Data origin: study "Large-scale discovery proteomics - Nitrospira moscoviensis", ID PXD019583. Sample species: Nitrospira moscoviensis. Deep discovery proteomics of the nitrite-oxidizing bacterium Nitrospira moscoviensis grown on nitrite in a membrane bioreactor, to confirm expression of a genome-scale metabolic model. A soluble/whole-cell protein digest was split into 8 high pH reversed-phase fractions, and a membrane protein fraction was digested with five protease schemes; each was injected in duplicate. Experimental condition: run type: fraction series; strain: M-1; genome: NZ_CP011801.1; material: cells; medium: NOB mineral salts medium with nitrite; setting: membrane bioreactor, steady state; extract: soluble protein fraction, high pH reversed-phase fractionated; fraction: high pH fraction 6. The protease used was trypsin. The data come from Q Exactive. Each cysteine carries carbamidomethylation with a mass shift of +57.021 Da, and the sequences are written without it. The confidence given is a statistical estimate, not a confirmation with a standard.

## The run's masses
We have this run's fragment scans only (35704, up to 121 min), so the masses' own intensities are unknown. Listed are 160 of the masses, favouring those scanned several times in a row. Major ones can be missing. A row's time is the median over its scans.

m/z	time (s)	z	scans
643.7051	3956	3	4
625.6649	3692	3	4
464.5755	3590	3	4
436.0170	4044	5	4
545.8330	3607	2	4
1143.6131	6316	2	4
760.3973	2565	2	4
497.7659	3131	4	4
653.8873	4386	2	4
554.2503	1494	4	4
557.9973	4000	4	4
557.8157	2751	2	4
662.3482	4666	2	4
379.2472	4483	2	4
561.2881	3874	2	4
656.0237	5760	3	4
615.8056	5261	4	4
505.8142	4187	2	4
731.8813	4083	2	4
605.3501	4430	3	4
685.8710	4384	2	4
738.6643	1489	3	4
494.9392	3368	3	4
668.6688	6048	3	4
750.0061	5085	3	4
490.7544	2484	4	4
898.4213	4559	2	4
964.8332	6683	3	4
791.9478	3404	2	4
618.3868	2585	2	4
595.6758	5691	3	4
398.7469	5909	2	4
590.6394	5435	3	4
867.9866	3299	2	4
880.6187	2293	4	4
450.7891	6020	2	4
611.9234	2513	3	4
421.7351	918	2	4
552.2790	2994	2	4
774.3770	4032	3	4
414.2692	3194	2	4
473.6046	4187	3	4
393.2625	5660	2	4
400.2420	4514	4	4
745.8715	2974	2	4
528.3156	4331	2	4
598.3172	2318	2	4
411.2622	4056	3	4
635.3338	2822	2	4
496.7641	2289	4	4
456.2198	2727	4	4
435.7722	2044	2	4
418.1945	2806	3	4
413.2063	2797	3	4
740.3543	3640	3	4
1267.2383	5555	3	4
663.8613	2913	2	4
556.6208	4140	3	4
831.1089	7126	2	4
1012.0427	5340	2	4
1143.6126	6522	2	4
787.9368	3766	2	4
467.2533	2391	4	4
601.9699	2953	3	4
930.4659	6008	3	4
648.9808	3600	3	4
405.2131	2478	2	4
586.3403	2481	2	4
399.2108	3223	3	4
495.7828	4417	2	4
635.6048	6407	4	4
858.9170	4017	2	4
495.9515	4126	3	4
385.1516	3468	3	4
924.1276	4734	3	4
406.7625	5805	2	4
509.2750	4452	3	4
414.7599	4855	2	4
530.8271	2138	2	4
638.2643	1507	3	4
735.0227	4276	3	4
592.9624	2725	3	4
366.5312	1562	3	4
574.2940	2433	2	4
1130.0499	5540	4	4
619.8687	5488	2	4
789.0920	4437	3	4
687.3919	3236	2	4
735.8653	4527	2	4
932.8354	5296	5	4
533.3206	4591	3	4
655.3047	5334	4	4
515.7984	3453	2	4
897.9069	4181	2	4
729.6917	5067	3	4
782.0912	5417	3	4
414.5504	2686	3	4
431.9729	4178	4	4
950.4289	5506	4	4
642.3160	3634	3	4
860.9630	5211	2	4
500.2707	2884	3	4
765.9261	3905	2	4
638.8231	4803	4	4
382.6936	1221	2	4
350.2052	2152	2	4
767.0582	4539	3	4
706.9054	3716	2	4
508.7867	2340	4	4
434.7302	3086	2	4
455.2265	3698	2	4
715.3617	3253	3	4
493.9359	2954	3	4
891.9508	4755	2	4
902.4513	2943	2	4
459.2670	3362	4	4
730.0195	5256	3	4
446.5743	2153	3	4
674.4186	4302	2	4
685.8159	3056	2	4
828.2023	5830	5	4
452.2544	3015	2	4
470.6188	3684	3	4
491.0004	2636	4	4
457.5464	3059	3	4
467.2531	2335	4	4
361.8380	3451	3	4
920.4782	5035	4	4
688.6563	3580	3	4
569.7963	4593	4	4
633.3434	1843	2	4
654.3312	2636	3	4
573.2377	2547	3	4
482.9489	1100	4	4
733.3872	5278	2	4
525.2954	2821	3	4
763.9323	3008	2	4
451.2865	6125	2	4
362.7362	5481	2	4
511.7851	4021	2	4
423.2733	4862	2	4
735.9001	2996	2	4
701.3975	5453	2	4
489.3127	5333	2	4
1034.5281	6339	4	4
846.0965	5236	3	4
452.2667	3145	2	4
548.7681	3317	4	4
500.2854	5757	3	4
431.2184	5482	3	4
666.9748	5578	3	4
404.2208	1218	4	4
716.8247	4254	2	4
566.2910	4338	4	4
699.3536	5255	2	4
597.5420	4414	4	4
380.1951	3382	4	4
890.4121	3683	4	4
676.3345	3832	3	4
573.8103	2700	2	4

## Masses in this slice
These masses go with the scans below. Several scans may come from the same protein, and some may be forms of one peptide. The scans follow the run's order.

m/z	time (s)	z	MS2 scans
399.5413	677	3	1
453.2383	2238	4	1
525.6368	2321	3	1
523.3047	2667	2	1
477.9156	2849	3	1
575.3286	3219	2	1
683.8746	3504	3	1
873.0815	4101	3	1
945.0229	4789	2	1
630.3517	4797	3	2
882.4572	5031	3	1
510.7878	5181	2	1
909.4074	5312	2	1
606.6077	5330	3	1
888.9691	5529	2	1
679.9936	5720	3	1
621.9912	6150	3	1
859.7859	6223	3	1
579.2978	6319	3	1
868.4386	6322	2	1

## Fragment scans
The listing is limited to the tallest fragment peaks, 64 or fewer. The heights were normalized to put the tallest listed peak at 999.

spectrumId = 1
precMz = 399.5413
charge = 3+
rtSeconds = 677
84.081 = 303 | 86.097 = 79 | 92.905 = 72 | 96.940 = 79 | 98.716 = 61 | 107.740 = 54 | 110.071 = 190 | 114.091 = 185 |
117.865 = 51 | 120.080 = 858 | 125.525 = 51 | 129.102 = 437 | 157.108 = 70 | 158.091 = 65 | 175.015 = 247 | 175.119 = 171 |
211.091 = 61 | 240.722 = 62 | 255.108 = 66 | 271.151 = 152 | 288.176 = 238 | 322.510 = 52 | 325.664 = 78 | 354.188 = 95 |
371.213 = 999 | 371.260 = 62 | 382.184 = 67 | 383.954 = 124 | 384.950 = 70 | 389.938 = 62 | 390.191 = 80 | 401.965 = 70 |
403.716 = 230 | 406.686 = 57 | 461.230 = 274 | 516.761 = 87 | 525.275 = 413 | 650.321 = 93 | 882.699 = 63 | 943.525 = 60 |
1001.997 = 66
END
Hits:
1. FKDRPGGYTR	99%
Protein: Large ribosomal subunit protein bL17 (rplQ, A0A0K2GAN0)
Assignments:
120.08 → imm F
525.28 → y(9)^2
84.08 → imm K-17
461.23 → b(8)^2
403.72 → y(7)^2
175.12 → y(1)
650.32 → y(6)
516.76 → y(9)-17^2
325.66 → y(6)^2
157.11 → y(1)-18
158.09 → y(1)-17

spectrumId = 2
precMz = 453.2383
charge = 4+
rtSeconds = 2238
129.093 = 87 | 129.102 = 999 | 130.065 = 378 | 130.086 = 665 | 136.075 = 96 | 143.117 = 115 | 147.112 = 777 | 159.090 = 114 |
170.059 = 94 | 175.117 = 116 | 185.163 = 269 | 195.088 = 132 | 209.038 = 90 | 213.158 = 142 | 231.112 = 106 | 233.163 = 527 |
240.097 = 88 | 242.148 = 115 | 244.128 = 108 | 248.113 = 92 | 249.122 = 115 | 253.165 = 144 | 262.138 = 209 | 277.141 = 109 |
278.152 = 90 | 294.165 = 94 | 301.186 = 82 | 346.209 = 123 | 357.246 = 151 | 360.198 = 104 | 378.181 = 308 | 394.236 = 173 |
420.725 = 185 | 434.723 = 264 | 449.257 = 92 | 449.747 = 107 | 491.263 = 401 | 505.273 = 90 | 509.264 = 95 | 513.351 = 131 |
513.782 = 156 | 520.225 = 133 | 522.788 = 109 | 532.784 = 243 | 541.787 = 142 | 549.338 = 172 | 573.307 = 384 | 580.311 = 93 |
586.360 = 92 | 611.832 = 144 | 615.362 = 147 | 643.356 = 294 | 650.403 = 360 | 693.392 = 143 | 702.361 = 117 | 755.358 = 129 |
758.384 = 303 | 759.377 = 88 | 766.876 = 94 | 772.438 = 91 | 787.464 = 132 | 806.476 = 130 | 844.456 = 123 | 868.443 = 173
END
Hits:
1. FLQEFTEQHHRPLK	99%
Protein: Acetoacetate metabolism regulatory protein AtoC (atoC, A0A0K2GGS6)
Assignments:
129.10 → y(1)-18
147.11 → y(1)
130.09 → y(1)-17
233.16 → a(2)
573.31 → y(9)^2
650.40 → y(5)
394.24 → y(6)^2
513.78 → y(8)-18^2
357.25 → y(3)
787.46 → y(6)
513.35 → y(4)
702.36 → y(11)-18^2
522.79 → y(8)^2
449.75 → y(7)-17^2
766.88 → b(12)-18^2

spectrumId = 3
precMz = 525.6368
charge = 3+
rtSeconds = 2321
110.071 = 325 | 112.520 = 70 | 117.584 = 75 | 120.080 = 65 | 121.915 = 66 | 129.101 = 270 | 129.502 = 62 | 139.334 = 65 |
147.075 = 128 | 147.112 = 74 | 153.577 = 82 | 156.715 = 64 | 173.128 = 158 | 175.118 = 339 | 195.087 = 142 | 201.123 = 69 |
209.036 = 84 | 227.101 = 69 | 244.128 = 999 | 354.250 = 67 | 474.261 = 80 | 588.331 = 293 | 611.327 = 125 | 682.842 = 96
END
Hits:
1. KTGLPPGTLVHIGER	90%
Protein: Magnesium transport protein CorA (corA, A0A0K2GKM9)
Assignments:
175.12 → y(1)
110.07 → imm H
588.33 → y(11)^2
611.33 → y(5)
474.26 → y(4)

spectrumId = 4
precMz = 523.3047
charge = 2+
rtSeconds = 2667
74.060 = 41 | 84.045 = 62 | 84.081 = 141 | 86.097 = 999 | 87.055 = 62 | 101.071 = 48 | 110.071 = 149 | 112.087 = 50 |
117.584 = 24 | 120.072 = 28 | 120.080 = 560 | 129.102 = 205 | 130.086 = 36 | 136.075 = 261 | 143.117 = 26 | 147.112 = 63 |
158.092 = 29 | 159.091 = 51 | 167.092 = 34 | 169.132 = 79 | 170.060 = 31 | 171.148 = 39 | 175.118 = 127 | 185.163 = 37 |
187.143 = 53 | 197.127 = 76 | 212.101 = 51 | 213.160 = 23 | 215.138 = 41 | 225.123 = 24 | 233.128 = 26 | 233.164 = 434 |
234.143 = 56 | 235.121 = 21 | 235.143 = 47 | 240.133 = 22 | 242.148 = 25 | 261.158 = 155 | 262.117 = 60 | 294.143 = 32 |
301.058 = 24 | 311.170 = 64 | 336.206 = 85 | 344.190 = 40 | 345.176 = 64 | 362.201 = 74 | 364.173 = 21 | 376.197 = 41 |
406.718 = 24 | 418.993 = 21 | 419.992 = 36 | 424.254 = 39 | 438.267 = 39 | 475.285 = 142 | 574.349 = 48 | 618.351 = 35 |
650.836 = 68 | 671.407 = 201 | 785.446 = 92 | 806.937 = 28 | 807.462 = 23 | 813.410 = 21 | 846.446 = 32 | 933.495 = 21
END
Hits:
1. IFNPVLQSK	99%
Protein: Deoxyribodipyrimidine photo-lyase (phrA, A0A0K2G6U9)
Assignments:
86.10 → imm L/I
120.08 → imm F
233.16 → a(2)
129.10 → y(1)-18
671.41 → y(6)
261.16 → b(2)
475.29 → y(4)
84.08 → imm K-17
785.45 → y(7)
336.21 → y(6)^2
169.13 → int. PV-28
197.13 → int. PV
362.20 → y(3)
311.17 → int. NPV
345.18 → y(3)-17
147.11 → y(1)
87.06 → imm N
84.05 → imm Q-17
262.12 → int. FN
234.14 → y(2)
212.10 → int. NP
574.35 → y(5)
101.07 → imm Q
344.19 → y(3)-18
438.27 → int. PVLQ
424.25 → int. NPVL
185.16 → int. VL-28
130.09 → y(1)-17
242.15 → int. LQ
213.16 → int. VL

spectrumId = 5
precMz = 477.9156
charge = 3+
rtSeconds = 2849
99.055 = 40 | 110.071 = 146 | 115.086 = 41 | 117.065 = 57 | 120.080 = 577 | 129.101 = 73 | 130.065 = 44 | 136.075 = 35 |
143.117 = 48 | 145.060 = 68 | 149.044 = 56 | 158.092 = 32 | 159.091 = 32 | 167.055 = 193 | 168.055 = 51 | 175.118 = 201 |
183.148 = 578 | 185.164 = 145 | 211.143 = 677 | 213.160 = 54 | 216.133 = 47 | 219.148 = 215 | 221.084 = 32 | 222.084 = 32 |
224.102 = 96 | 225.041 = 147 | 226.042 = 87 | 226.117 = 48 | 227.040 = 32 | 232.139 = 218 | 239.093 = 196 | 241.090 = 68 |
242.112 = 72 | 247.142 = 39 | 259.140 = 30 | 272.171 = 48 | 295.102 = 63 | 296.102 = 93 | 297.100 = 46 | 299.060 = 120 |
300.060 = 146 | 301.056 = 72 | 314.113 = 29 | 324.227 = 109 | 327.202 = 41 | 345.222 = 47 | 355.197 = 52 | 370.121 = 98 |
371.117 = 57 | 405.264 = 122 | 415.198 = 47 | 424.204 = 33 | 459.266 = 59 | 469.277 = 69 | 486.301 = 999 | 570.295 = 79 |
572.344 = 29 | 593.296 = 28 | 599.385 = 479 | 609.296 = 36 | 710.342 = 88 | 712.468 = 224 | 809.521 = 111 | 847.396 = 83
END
Hits:
1. FVAGPIHTYVDGR	99%
Protein: Deoxyribodipyrimidine photo-lyase (phrA, A0A0K2G6U9)
Assignments:
120.08 → imm F
232.14 → y(2)
219.15 → a(2)
175.12 → y(1)
110.07 → imm H
710.34 → y(6)
847.40 → y(7)
226.12 → int. AGP
415.20 → y(7)-18^2
247.14 → b(2)
609.30 → y(5)
136.08 → imm Y
424.20 → y(7)^2
158.09 → y(1)-17
593.30 → y(11)^2

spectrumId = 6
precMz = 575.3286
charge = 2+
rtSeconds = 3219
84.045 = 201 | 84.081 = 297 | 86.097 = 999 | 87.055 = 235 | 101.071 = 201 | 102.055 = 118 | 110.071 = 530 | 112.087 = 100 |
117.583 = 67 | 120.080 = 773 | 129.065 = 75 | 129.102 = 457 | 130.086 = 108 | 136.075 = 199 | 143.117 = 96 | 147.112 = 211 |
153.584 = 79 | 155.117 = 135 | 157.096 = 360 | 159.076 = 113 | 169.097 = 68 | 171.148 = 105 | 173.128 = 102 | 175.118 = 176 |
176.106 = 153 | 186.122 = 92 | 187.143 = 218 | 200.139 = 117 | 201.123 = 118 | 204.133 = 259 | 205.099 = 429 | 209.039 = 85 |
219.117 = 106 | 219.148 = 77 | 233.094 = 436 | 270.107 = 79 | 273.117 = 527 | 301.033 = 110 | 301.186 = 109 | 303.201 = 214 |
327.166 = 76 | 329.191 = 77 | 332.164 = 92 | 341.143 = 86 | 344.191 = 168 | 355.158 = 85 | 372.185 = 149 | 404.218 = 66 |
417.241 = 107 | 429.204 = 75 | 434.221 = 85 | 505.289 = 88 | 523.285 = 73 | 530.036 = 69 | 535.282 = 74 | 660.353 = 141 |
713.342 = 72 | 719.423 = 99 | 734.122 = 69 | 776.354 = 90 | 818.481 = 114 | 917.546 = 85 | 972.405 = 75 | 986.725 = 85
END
Hits:
1. TMVVTLGTSLK	75%
Protein: Acetoacetate metabolism regulatory protein AtoC (atoC, A0A0K2GGS6), if the peptide is right
Assignments:
86.10 → imm L/I
129.10 → y(1)-18
233.09 → b(2)
205.10 → a(2)
84.08 → imm K-17
147.11 → y(1)
818.48 → y(8)
301.19 → y(6)-17^2
130.09 → y(1)-17
719.42 → y(7)
332.16 → b(3)
505.29 → y(5)
917.55 → y(9)

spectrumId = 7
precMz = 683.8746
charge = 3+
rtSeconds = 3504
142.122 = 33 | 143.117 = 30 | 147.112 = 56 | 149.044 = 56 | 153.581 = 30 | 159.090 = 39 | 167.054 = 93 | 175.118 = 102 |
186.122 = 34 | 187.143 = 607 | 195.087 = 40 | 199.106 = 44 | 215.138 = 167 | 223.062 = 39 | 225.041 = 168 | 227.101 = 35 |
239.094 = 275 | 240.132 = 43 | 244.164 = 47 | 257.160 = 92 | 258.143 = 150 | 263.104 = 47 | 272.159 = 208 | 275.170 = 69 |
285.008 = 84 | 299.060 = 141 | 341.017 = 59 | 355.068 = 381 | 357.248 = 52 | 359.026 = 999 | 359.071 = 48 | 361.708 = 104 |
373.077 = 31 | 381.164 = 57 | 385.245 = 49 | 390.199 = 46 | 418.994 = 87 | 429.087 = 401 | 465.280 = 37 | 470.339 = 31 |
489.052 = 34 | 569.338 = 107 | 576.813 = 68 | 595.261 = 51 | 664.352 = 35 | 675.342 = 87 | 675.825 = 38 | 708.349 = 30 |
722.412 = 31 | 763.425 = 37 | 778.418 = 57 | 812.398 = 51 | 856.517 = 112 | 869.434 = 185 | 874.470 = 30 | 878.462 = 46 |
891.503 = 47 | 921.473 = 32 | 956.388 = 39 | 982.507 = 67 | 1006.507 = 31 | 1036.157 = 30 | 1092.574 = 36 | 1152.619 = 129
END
Hits: none found
Seems to contain ions of: TIGLIGHWVDQK (2+), giving y(1) 147.11, b(2) 215.14, b(3) 272.16, y(2) 275.17, b(4) 385.25, y(3) 390.20, y(5) 675.34, y(8) 982.51, y(10) 1152.62

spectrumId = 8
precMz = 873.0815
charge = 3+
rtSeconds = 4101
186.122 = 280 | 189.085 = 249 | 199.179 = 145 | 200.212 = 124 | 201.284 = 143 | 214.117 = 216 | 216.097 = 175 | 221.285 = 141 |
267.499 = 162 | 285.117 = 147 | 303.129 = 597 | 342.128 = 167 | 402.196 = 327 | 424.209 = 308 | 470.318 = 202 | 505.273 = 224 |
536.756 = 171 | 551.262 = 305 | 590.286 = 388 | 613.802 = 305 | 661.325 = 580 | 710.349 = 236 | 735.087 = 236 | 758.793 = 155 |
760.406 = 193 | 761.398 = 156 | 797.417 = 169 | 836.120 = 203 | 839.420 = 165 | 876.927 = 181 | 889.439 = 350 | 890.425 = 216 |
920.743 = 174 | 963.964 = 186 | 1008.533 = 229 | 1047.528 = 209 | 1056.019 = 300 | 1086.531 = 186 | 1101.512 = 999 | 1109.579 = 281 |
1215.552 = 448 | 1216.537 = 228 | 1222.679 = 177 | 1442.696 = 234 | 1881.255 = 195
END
Hits: no peptide assigned

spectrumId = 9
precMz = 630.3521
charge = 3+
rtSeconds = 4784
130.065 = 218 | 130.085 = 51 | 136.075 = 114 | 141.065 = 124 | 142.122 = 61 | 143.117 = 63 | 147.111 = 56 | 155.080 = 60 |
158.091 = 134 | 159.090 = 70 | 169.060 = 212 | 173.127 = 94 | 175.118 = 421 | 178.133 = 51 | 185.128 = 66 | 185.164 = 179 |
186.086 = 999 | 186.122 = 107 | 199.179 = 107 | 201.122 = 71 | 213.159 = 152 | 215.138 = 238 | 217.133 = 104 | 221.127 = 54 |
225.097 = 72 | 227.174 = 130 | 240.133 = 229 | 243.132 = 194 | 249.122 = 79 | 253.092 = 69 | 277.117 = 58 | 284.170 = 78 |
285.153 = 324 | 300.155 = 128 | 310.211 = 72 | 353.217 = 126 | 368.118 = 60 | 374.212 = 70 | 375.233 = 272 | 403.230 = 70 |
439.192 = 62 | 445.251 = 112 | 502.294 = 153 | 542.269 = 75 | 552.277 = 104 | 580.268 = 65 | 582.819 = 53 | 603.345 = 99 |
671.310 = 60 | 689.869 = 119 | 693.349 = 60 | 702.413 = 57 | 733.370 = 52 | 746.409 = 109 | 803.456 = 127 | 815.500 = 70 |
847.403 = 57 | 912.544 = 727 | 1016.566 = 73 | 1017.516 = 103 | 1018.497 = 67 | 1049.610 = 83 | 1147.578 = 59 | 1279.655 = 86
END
Hits:
1. ANVLLVDDHPLVLDSLR	99%
Protein: Response regulator, LuxR family (NITMOv2_2539, A0A0K2GED7)
Assignments:
186.09 → b(2)
912.54 → y(8)
175.12 → y(1)
285.15 → b(3)
375.23 → y(3)
169.06 → b(2)-17
185.16 → int. VL-28
213.16 → int. VL
158.09 → a(2)
227.17 → int. LL
689.87 → y(12)^2
746.41 → y(13)^2
199.18 → int. LL-28
603.35 → y(5)
173.13 → int. SL-28
1279.66 → y(11)
1049.61 → y(9)
225.10 → int. DH-28
310.21 → int. PLV
201.12 → int. SL
815.50 → y(7)
253.09 → int. DH
368.12 → int. DDH
702.41 → y(6)
582.82 → y(10)^2

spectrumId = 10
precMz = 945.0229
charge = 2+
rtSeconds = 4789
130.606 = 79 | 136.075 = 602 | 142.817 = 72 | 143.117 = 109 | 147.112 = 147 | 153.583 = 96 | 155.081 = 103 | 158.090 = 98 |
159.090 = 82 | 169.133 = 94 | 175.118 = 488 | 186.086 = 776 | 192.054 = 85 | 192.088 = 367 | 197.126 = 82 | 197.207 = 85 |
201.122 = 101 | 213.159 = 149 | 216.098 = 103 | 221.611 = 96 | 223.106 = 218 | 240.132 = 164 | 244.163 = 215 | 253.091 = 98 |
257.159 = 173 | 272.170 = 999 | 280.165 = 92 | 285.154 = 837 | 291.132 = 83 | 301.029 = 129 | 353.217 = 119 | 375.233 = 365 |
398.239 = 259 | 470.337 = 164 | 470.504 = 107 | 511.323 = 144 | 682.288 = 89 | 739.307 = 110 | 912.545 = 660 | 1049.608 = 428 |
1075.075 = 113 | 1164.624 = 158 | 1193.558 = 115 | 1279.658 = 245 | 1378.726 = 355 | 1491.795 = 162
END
Same neutral mass as scan 9, in a different charge state and at about the same time. Shared peaks include that scan's b(2), b(3), y(1), y(3), y(8), y(9) and y(11).
Hits:
1. ANVLLVDDHPLVLDSLR	99%
Protein: Response regulator, LuxR family (NITMOv2_2539, A0A0K2GED7)
Assignments:
285.15 → b(3)
186.09 → b(2)
912.55 → y(8)
175.12 → y(1)
1049.61 → y(9)
375.23 → y(3)
1378.73 → y(12)
398.24 → b(4)
1279.66 → y(11)
257.16 → a(3)
1164.62 → y(10)
213.16 → int. VL
511.32 → b(5)
201.12 → int. SL
158.09 → a(2)
253.09 → int. DH

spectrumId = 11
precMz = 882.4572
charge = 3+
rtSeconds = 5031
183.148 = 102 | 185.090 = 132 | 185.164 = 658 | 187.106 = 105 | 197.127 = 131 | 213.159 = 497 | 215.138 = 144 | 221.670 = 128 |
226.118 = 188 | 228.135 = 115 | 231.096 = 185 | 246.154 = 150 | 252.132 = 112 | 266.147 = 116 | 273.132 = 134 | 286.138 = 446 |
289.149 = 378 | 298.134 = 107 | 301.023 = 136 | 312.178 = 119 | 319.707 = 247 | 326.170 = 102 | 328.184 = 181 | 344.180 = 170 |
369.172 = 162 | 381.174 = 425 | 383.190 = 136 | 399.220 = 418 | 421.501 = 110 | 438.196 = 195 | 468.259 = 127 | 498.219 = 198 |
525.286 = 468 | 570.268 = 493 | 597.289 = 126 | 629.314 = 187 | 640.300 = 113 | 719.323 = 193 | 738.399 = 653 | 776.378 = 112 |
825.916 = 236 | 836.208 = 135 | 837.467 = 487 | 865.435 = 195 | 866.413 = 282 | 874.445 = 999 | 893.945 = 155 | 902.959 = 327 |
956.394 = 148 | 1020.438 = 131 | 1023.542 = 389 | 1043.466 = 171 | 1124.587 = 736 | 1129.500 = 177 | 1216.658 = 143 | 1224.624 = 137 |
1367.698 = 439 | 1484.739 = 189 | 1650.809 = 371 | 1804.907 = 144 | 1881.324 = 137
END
Hits:
1. LVADVTELGPPADGSVTWVNVGGVHR	99%
Protein: Magnesium transport protein CorA (corA, A0A0K2GKM9)
Assignments:
874.45 → y(17)^2
1124.59 → y(10)
185.16 → a(2)
738.40 → y(7)
213.16 → b(2)
837.47 → y(8)
525.29 → y(5)
286.14 → int. VAD
1367.70 → y(13)
381.17 → int. PPAD
399.22 → b(4)
1023.54 → y(9)
1650.81 → y(16)
902.96 → y(18)^2
825.92 → y(16)^2
438.20 → int. PPADG
865.44 → y(17)-18^2
231.10 → int. TE
344.18 → int. TEL
893.95 → y(18)-18^2
1804.91 → y(18)
468.26 → y(4)
312.18 → y(2)
266.15 → int. PPA
252.13 → int. GPP
187.11 → int. SV
326.17 → int. TEL-18

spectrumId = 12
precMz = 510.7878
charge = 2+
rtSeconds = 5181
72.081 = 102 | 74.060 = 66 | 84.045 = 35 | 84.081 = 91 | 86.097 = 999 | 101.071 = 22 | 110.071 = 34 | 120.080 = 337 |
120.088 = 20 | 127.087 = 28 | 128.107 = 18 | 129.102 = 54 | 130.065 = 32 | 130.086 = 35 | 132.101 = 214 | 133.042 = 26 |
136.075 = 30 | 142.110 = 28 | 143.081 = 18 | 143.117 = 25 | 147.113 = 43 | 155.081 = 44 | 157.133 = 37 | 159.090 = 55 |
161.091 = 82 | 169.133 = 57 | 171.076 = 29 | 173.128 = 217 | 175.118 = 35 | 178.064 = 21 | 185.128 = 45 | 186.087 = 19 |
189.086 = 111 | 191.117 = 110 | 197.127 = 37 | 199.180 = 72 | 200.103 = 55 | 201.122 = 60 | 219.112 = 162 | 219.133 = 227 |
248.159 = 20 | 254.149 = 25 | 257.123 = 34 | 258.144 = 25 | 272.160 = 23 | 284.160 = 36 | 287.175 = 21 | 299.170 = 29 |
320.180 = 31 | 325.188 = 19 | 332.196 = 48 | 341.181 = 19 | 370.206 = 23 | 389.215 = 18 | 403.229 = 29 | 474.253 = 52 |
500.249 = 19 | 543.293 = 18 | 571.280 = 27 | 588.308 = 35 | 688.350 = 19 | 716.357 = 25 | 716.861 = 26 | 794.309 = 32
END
Hits:
1. FALAQGITSL	99%
Protein: Response regulator, LuxR family (NITMOv2_2539, A0A0K2GED7)
Assignments:
86.10 → imm L/I
120.08 → imm F
219.13 → y(2)
132.10 → y(1)
219.11 → b(2)
189.09 → int. TS
191.12 → a(2)
161.09 → int. TS-28
74.06 → imm T
201.12 → y(2)-18
200.10 → int. AQ
332.20 → b(3)
185.13 → int. AL
157.13 → int. AL-28
84.05 → imm Q-17
588.31 → b(6)
257.12 → int. AQG
320.18 → y(3)
171.08 → int. TS-18
299.17 → int. QGI
403.23 → b(4)
571.28 → b(6)-17
254.15 → int. GIT-18
370.21 → int. LAQG
272.16 → int. GIT
101.07 → imm Q
186.09 → int. QG

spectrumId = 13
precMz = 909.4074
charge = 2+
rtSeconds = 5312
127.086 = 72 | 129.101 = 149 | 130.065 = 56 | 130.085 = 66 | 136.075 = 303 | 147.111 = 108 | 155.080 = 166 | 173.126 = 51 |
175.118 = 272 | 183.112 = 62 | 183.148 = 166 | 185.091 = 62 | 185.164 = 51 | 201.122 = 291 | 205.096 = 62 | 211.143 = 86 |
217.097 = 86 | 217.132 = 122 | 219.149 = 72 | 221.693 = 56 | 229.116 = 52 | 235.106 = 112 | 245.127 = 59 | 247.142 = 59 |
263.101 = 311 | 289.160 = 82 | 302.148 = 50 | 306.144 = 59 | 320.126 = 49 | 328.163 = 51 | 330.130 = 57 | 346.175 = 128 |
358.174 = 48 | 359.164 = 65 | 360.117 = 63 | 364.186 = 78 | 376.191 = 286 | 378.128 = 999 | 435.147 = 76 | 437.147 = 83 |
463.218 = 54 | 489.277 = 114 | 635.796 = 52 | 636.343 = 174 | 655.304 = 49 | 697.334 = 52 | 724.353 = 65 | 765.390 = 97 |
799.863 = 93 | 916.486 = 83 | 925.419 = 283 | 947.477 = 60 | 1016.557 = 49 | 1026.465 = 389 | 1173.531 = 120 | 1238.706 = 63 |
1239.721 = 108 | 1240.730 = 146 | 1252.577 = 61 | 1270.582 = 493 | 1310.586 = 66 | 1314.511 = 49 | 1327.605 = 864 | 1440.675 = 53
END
Hits:
1. FDDIGPFTCEFISNR	99%
Protein: Putative isocitrate dehydrogenase (NADP) (NITMOv2_2966, A0A0K2GEJ0)
Assignments:
378.13 → b(3)
1327.61 → y(11)
1270.58 → y(10)
1026.47 → y(8)
263.10 → b(2)
201.12 → int. IS
376.19 → y(3)
925.42 → y(7)
175.12 → y(1)
636.34 → y(5)
155.08 → int. GP
346.18 → int. PFT
217.13 → int. PF-28
1173.53 → y(9)
489.28 → y(4)
235.11 → a(2)
765.39 → y(6)
437.15 → int. CEF
289.16 → y(2)
127.09 → int. GP-28
1310.59 → y(11)-17
359.16 → y(3)-17
360.12 → b(3)-18
183.11 → int. IS-18
1252.58 → y(10)-18
245.13 → int. PF
1440.68 → y(12)
635.80 → y(10)^2
229.12 → int. DI
328.16 → int. PFT-18
173.13 → int. IS-28
302.15 → int. GPF
655.30 → y(11)-18^2

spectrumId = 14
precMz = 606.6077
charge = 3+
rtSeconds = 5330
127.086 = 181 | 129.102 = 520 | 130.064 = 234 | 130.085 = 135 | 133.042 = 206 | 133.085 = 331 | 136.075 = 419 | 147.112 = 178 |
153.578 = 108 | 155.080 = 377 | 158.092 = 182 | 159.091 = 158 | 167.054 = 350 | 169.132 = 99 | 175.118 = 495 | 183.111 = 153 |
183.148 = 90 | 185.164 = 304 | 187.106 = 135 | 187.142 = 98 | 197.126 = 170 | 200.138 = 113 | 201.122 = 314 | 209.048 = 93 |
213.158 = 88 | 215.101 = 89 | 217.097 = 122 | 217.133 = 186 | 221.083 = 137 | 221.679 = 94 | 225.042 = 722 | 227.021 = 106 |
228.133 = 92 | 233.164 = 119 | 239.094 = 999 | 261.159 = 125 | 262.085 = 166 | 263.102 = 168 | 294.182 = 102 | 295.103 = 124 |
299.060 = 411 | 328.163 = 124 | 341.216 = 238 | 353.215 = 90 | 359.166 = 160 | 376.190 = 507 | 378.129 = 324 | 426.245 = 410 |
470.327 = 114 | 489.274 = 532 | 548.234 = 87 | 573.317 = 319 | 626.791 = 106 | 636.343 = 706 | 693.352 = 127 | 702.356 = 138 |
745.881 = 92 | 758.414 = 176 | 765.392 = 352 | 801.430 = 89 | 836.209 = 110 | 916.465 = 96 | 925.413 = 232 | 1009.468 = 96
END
Same neutral mass as scan 13, at another charge and at about the same time. Recurring here: scan 13's b(2), b(3), y(1), y(3), y(4), y(5), y(6) and y(7).
Hits:
1. FDDIGPFTCEFISNR	99%
Protein: Putative isocitrate dehydrogenase (NADP) (NITMOv2_2966, A0A0K2GEJ0)
Assignments:
636.34 → y(5)
489.27 → y(4)
376.19 → y(3)
175.12 → y(1)
765.39 → y(6)
378.13 → b(3)
925.41 → y(7)
133.04 → imm C(cam)
158.09 → y(1)-17
263.10 → b(2)
359.17 → y(3)-17
626.79 → y(10)-18^2
548.23 → b(5)

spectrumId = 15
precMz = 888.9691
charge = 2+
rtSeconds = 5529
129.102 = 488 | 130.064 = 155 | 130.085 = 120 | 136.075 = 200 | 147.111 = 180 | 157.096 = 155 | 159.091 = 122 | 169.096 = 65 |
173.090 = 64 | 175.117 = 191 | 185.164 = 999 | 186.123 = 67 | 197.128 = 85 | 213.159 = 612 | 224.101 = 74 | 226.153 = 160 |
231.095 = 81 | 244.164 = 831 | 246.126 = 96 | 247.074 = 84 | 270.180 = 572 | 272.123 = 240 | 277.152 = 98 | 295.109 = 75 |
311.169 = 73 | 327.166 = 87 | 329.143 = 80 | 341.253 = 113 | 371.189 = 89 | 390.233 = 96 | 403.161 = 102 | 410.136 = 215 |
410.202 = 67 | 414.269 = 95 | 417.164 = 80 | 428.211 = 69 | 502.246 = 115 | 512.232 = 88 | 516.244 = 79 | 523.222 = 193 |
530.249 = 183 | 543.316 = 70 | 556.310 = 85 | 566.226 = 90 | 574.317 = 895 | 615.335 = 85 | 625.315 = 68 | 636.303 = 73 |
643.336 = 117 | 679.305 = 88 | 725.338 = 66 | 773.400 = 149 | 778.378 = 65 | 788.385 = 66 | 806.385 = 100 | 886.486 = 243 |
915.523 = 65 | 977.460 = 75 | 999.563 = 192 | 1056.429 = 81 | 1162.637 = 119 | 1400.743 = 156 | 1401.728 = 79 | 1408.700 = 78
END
Hits:
1. LVGVDMYIITEEGIPK	99%
Protein: Putative isocitrate dehydrogenase (NADP) (NITMOv2_2966, A0A0K2GEJ0)
Assignments:
185.16 → a(2)
244.16 → y(2)
213.16 → b(2)
270.18 → b(3)
129.10 → y(1)-18
886.49 → y(8)
272.12 → int. GVD
410.14 → int. DMY
136.08 → imm Y
523.22 → int. DMYI
999.56 → y(9)
147.11 → y(1)
226.15 → y(2)-18
157.10 → int. VG
773.40 → y(7)
130.09 → y(1)-17
1162.64 → y(10)
403.16 → int. GVDM
277.15 → int. YI
414.27 → y(4)
371.19 → int. VGVD
247.07 → int. DM
231.10 → int. TE
1408.70 → y(12)
295.11 → int. MY
543.32 → y(5)
778.38 → b(7)

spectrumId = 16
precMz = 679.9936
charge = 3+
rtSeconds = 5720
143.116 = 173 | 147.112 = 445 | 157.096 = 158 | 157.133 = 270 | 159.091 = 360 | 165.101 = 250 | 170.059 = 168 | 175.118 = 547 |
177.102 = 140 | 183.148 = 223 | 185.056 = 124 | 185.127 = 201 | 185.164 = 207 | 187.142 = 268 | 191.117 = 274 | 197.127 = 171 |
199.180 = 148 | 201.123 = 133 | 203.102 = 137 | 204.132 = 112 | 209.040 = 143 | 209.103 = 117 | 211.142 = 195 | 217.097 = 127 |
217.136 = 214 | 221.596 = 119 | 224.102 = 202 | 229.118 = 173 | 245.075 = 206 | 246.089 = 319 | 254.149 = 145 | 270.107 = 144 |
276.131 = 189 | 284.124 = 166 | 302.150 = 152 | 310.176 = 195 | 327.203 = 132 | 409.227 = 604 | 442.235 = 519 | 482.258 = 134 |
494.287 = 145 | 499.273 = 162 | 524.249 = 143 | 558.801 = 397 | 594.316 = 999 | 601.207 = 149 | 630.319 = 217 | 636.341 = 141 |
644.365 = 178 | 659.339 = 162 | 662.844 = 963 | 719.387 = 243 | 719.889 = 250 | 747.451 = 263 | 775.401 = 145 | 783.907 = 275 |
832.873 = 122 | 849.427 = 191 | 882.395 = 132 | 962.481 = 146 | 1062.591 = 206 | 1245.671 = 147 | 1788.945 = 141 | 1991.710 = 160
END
Hits:
1. [Gln->pyro-Glu]-QSASDELHAAIDAVMANRR	90%
Protein: Response regulator, LuxR family (NITMOv2_2539, A0A0K2GED7)
Assignments:
594.32 → y(11)^2
662.84 → y(12)^2
409.23 → y(7)^2
175.12 → y(1)
558.80 → y(10)^2
783.91 → y(14)^2
719.89 → y(13)^2+i
719.39 → y(13)^2
499.27 → y(4)-17
302.15 → int. AVM
601.21 → b(6)
775.40 → y(14)-17^2
270.11 → b(3)

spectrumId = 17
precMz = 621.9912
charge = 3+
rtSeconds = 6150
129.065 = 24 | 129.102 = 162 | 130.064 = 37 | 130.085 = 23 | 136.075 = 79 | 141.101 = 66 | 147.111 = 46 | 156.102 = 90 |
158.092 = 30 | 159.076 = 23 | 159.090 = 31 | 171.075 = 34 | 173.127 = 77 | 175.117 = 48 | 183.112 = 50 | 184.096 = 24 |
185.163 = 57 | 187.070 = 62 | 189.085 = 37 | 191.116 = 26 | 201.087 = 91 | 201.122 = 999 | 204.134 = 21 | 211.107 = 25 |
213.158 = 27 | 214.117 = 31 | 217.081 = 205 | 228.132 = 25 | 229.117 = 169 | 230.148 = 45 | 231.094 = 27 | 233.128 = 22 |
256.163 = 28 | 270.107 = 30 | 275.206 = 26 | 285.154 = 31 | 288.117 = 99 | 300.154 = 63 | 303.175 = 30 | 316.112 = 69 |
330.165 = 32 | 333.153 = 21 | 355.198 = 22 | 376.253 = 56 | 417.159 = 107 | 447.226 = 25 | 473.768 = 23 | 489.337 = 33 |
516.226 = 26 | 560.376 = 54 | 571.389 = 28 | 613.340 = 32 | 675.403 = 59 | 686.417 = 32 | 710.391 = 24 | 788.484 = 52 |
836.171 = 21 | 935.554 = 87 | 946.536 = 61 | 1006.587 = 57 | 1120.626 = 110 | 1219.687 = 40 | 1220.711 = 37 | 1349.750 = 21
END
Hits:
1. DITDAEVNAFLDALTKK	99%
Protein: Putative isocitrate dehydrogenase (NADP) (NITMOv2_2966, A0A0K2GEJ0)
Assignments:
201.12 → a(2)
217.08 → int. TD
229.12 → b(2)
129.10 → y(1)-18
1120.63 → y(10)
417.16 → int. TDAE
288.12 → int. TDA
201.09 → int. AE
935.55 → y(8)
316.11 → int. DAE
300.15 → int. AEV
187.07 → int. DA
675.40 → y(6)
1006.59 → y(9)
376.25 → y(3)
560.38 → y(5)
788.48 → y(7)
147.11 → y(1)
230.15 → int. TK
1219.69 → y(11)
189.09 → int. TD-28
489.34 → y(4)
330.17 → b(3)
285.15 → int. VNA
214.12 → int. VN
270.11 → int. TDA-18
275.21 → y(2)
516.23 → b(5)
211.11 → b(2)-18
710.39 → y(13)^2
159.08 → int. DA-28
130.09 → y(1)-17
333.15 → int. NAF

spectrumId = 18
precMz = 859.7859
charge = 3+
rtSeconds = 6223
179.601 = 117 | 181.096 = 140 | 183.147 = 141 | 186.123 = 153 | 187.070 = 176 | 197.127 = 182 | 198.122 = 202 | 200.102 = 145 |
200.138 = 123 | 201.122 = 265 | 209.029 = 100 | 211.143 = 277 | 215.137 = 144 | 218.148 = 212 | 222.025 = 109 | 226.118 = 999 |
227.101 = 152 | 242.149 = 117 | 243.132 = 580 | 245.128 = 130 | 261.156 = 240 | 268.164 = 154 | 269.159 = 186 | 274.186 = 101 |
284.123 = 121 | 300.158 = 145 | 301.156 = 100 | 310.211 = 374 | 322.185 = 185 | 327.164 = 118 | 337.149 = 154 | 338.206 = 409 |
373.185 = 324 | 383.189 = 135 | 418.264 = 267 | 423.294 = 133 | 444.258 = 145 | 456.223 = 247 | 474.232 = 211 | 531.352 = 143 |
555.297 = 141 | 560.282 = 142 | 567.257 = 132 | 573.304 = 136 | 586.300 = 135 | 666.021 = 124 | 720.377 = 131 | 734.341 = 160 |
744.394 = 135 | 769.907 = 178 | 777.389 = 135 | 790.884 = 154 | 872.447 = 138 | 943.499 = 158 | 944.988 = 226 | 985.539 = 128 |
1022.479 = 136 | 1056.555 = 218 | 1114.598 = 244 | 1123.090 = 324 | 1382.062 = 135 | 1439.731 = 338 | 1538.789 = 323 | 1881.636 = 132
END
Hits:
1. [Gln->pyro-Glu]-QLLEPQFTVVGSAHDAQELLSLAK	90%
Protein: Response regulator, LuxR family (NITMOv2_2539, A0A0K2GED7)
Assignments:
338.21 → b(3)
310.21 → a(3)
1439.73 → y(14)
373.19 → int. PQF
1538.79 → y(15)
418.26 → y(4)
201.12 → y(2)-17
218.15 → y(2)
474.23 → int. PQFT
197.13 → a(2)
769.91 → y(15)^2
943.50 → y(18)^2
531.35 → y(5)
573.30 → int. PQFTV
720.38 → y(14)^2
200.14 → y(2)-18

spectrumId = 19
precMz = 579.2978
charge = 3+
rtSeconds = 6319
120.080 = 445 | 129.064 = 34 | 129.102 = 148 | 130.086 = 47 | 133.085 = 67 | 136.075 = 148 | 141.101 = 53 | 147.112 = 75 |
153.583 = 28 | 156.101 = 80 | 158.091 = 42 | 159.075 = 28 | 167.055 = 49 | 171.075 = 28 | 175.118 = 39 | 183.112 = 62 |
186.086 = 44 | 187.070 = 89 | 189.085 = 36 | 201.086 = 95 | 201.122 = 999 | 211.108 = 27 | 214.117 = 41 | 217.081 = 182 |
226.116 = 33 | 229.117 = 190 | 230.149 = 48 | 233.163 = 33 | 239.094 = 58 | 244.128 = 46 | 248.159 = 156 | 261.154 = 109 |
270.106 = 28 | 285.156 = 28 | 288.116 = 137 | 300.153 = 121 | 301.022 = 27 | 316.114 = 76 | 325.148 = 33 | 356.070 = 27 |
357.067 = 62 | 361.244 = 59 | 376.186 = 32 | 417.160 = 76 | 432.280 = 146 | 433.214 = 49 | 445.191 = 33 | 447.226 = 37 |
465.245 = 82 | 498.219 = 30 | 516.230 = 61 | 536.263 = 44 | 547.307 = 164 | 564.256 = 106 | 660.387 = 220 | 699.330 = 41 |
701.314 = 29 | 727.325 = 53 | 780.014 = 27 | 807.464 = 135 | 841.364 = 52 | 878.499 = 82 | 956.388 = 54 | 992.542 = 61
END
Against scan 17, this peptide measures about 128.08 Da lighter. The peaks in common include that scan's b(2), b(5) and y(1). Moved by the same mass: scan 17's y(8) to 807.46 (y(7) here), y(9) to 878.50 (y(8) here), y(10) to 992.54 (y(9) here).
Hits:
1. DITDAEVNAFLDALTK	90%
Protein: Putative isocitrate dehydrogenase (NADP) (NITMOv2_2966, A0A0K2GEJ0)
Assignments:
201.12 → a(2)
120.08 → imm F
660.39 → y(6)
229.12 → b(2)
217.08 → int. TD
547.31 → y(5)
248.16 → y(2)
129.10 → y(1)-18
432.28 → y(4)
288.12 → int. TDA
807.46 → y(7)
300.15 → int. AEV
201.09 → int. AE
187.07 → int. DA
878.50 → y(8)
316.11 → int. DAE
417.16 → int. TDAE
147.11 → y(1)
992.54 → y(9)
516.23 → b(5)
361.24 → y(3)
841.36 → b(8)-17
230.15 → y(2)-18
130.09 → y(1)-17
186.09 → int. NA
158.09 → int. NA-28
214.12 → int. VN
447.23 → int. AFLD
189.09 → int. TD-28
445.19 → b(4)
376.19 → int. FLD
498.22 → b(5)-18
159.08 → int. DA-28
285.16 → int. VNA
270.11 → int. TDA-18
211.11 → b(2)-18
Likely also present: RFEMYNDTVLGFNK (3+), giving y(2) 261.15, y(4) 465.25, b(4) 564.26, b(5) 727.33, b(7) 956.39

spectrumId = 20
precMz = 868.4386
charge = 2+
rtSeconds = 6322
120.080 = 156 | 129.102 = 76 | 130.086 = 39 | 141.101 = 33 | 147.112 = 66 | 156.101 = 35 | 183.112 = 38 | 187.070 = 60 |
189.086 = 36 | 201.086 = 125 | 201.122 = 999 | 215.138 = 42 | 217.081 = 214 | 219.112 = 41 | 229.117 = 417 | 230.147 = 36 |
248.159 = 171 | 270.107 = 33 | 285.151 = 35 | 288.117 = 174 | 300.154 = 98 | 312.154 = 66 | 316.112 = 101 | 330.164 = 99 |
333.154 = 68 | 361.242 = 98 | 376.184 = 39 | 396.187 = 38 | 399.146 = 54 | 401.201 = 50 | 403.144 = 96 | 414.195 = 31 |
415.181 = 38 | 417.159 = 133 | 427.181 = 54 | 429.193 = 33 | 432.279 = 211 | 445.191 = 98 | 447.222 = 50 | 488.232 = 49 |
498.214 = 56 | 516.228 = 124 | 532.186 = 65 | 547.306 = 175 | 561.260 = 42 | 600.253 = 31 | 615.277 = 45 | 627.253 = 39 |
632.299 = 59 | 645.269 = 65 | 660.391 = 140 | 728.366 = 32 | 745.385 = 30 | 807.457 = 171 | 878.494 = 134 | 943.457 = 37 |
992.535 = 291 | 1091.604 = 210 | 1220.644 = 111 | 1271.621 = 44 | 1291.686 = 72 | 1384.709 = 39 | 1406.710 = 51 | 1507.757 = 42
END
Same neutral mass as scan 19, in a different charge state and at about the same time. The peaks in common include scan 19's y(2), y(3), y(4), y(5), y(6), y(7), y(8) and y(9).
Hits:
1. DITDAEVNAFLDALTK	99%
Protein: Putative isocitrate dehydrogenase (NADP) (NITMOv2_2966, A0A0K2GEJ0)
Assignments:
201.12 → a(2)
229.12 → b(2)
992.54 → y(9)
217.08 → int. TD
432.28 → y(4)
1091.60 → y(10)
547.31 → y(5)
288.12 → int. TDA
807.46 → y(7)
248.16 → y(2)
120.08 → imm F
660.39 → y(6)
878.49 → y(8)
417.16 → int. TDAE
201.09 → int. AE
516.23 → b(5)
1220.64 → y(11)
316.11 → int. DAE
330.16 → b(3)
300.15 → int. AEV
361.24 → y(3)
445.19 → b(4)
129.10 → y(1)-18
1291.69 → y(12)
333.15 → int. NAF
147.11 → y(1)
312.15 → b(3)-18
645.27 → b(6)
187.07 → int. DA
498.21 → b(5)-18
427.18 → b(4)-18
1406.71 → y(13)
401.20 → int. ITDA
447.22 → int. AFLD
488.23 → a(5)
215.14 → int. IT
1507.76 → y(14)
219.11 → int. AF
376.18 → int. FLD
130.09 → y(1)-17
627.25 → b(6)-18
415.18 → int. DAEV
189.09 → int. TD-28
230.15 → y(2)-18
270.11 → int. TDA-18
414.20 → int. AEVN

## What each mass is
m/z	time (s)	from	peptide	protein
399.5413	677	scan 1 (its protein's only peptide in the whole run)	FKDRPGGYTR	rplQ (rests on one peptide)
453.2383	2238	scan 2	FLQEFTEQHHRPLK	atoC
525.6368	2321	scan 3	KTGLPPGTLVHIGER	corA
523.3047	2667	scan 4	IFNPVLQSK	phrA
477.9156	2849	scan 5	FVAGPIHTYVDGR	phrA
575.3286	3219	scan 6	TMVVTLGTSLK (uncertain)	atoC, if the peptide is right
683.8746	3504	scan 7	unlabelled	-
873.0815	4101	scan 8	unlabelled	-
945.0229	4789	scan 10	ANVLLVDDHPLVLDSLR	Response regulator, LuxR family (A0A0K2GED7)
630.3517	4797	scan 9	ANVLLVDDHPLVLDSLR	Response regulator, LuxR family (A0A0K2GED7)
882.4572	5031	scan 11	LVADVTELGPPADGSVTWVNVGGVHR	corA
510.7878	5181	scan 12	FALAQGITSL	Response regulator, LuxR family (A0A0K2GED7)
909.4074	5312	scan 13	FDDIGPFTCEFISNR	Putative isocitrate dehydrogenase (NADP) (A0A0K2GEJ0)
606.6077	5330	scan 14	FDDIGPFTCEFISNR	Putative isocitrate dehydrogenase (NADP) (A0A0K2GEJ0)
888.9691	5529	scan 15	LVGVDMYIITEEGIPK	Putative isocitrate dehydrogenase (NADP) (A0A0K2GEJ0)
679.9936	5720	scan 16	[Gln->pyro-Glu]-QSASDELHAAIDAVMANRR	Response regulator, LuxR family (A0A0K2GED7)
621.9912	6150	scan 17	DITDAEVNAFLDALTKK	Putative isocitrate dehydrogenase (NADP) (A0A0K2GEJ0)
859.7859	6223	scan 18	[Gln->pyro-Glu]-QLLEPQFTVVGSAHDAQELLSLAK	Response regulator, LuxR family (A0A0K2GED7)
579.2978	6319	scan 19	DITDAEVNAFLDALTK	Putative isocitrate dehydrogenase (NADP) (A0A0K2GEJ0)
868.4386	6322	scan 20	DITDAEVNAFLDALTK	Putative isocitrate dehydrogenase (NADP) (A0A0K2GEJ0)

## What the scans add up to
- Scans 3 and 11: 2 peptides of Magnesium transport protein CorA (corA, A0A0K2GKM9). These scans cover residues 10-24 and 45-70 of its 351 residues.
- Scans 4 and 5: 2 peptides of Deoxyribodipyrimidine photo-lyase (phrA, A0A0K2G6U9). These scans cover residues 215-227 and 403-411 of its 480 residues.
- Scans 9, 10, 12, 16 and 18: 4 peptides of Response regulator, LuxR family (NITMOv2_2539, A0A0K2GED7). These scans cover residues 4-44, 105-123 and 204-213 of its 213 residues.
- Scans 13, 14, 15, 17, 19 and 20: 4 peptides of Putative isocitrate dehydrogenase (NADP) (NITMOv2_2966, A0A0K2GEJ0). These scans cover residues 19-49 and 77-93 of its 116 residues.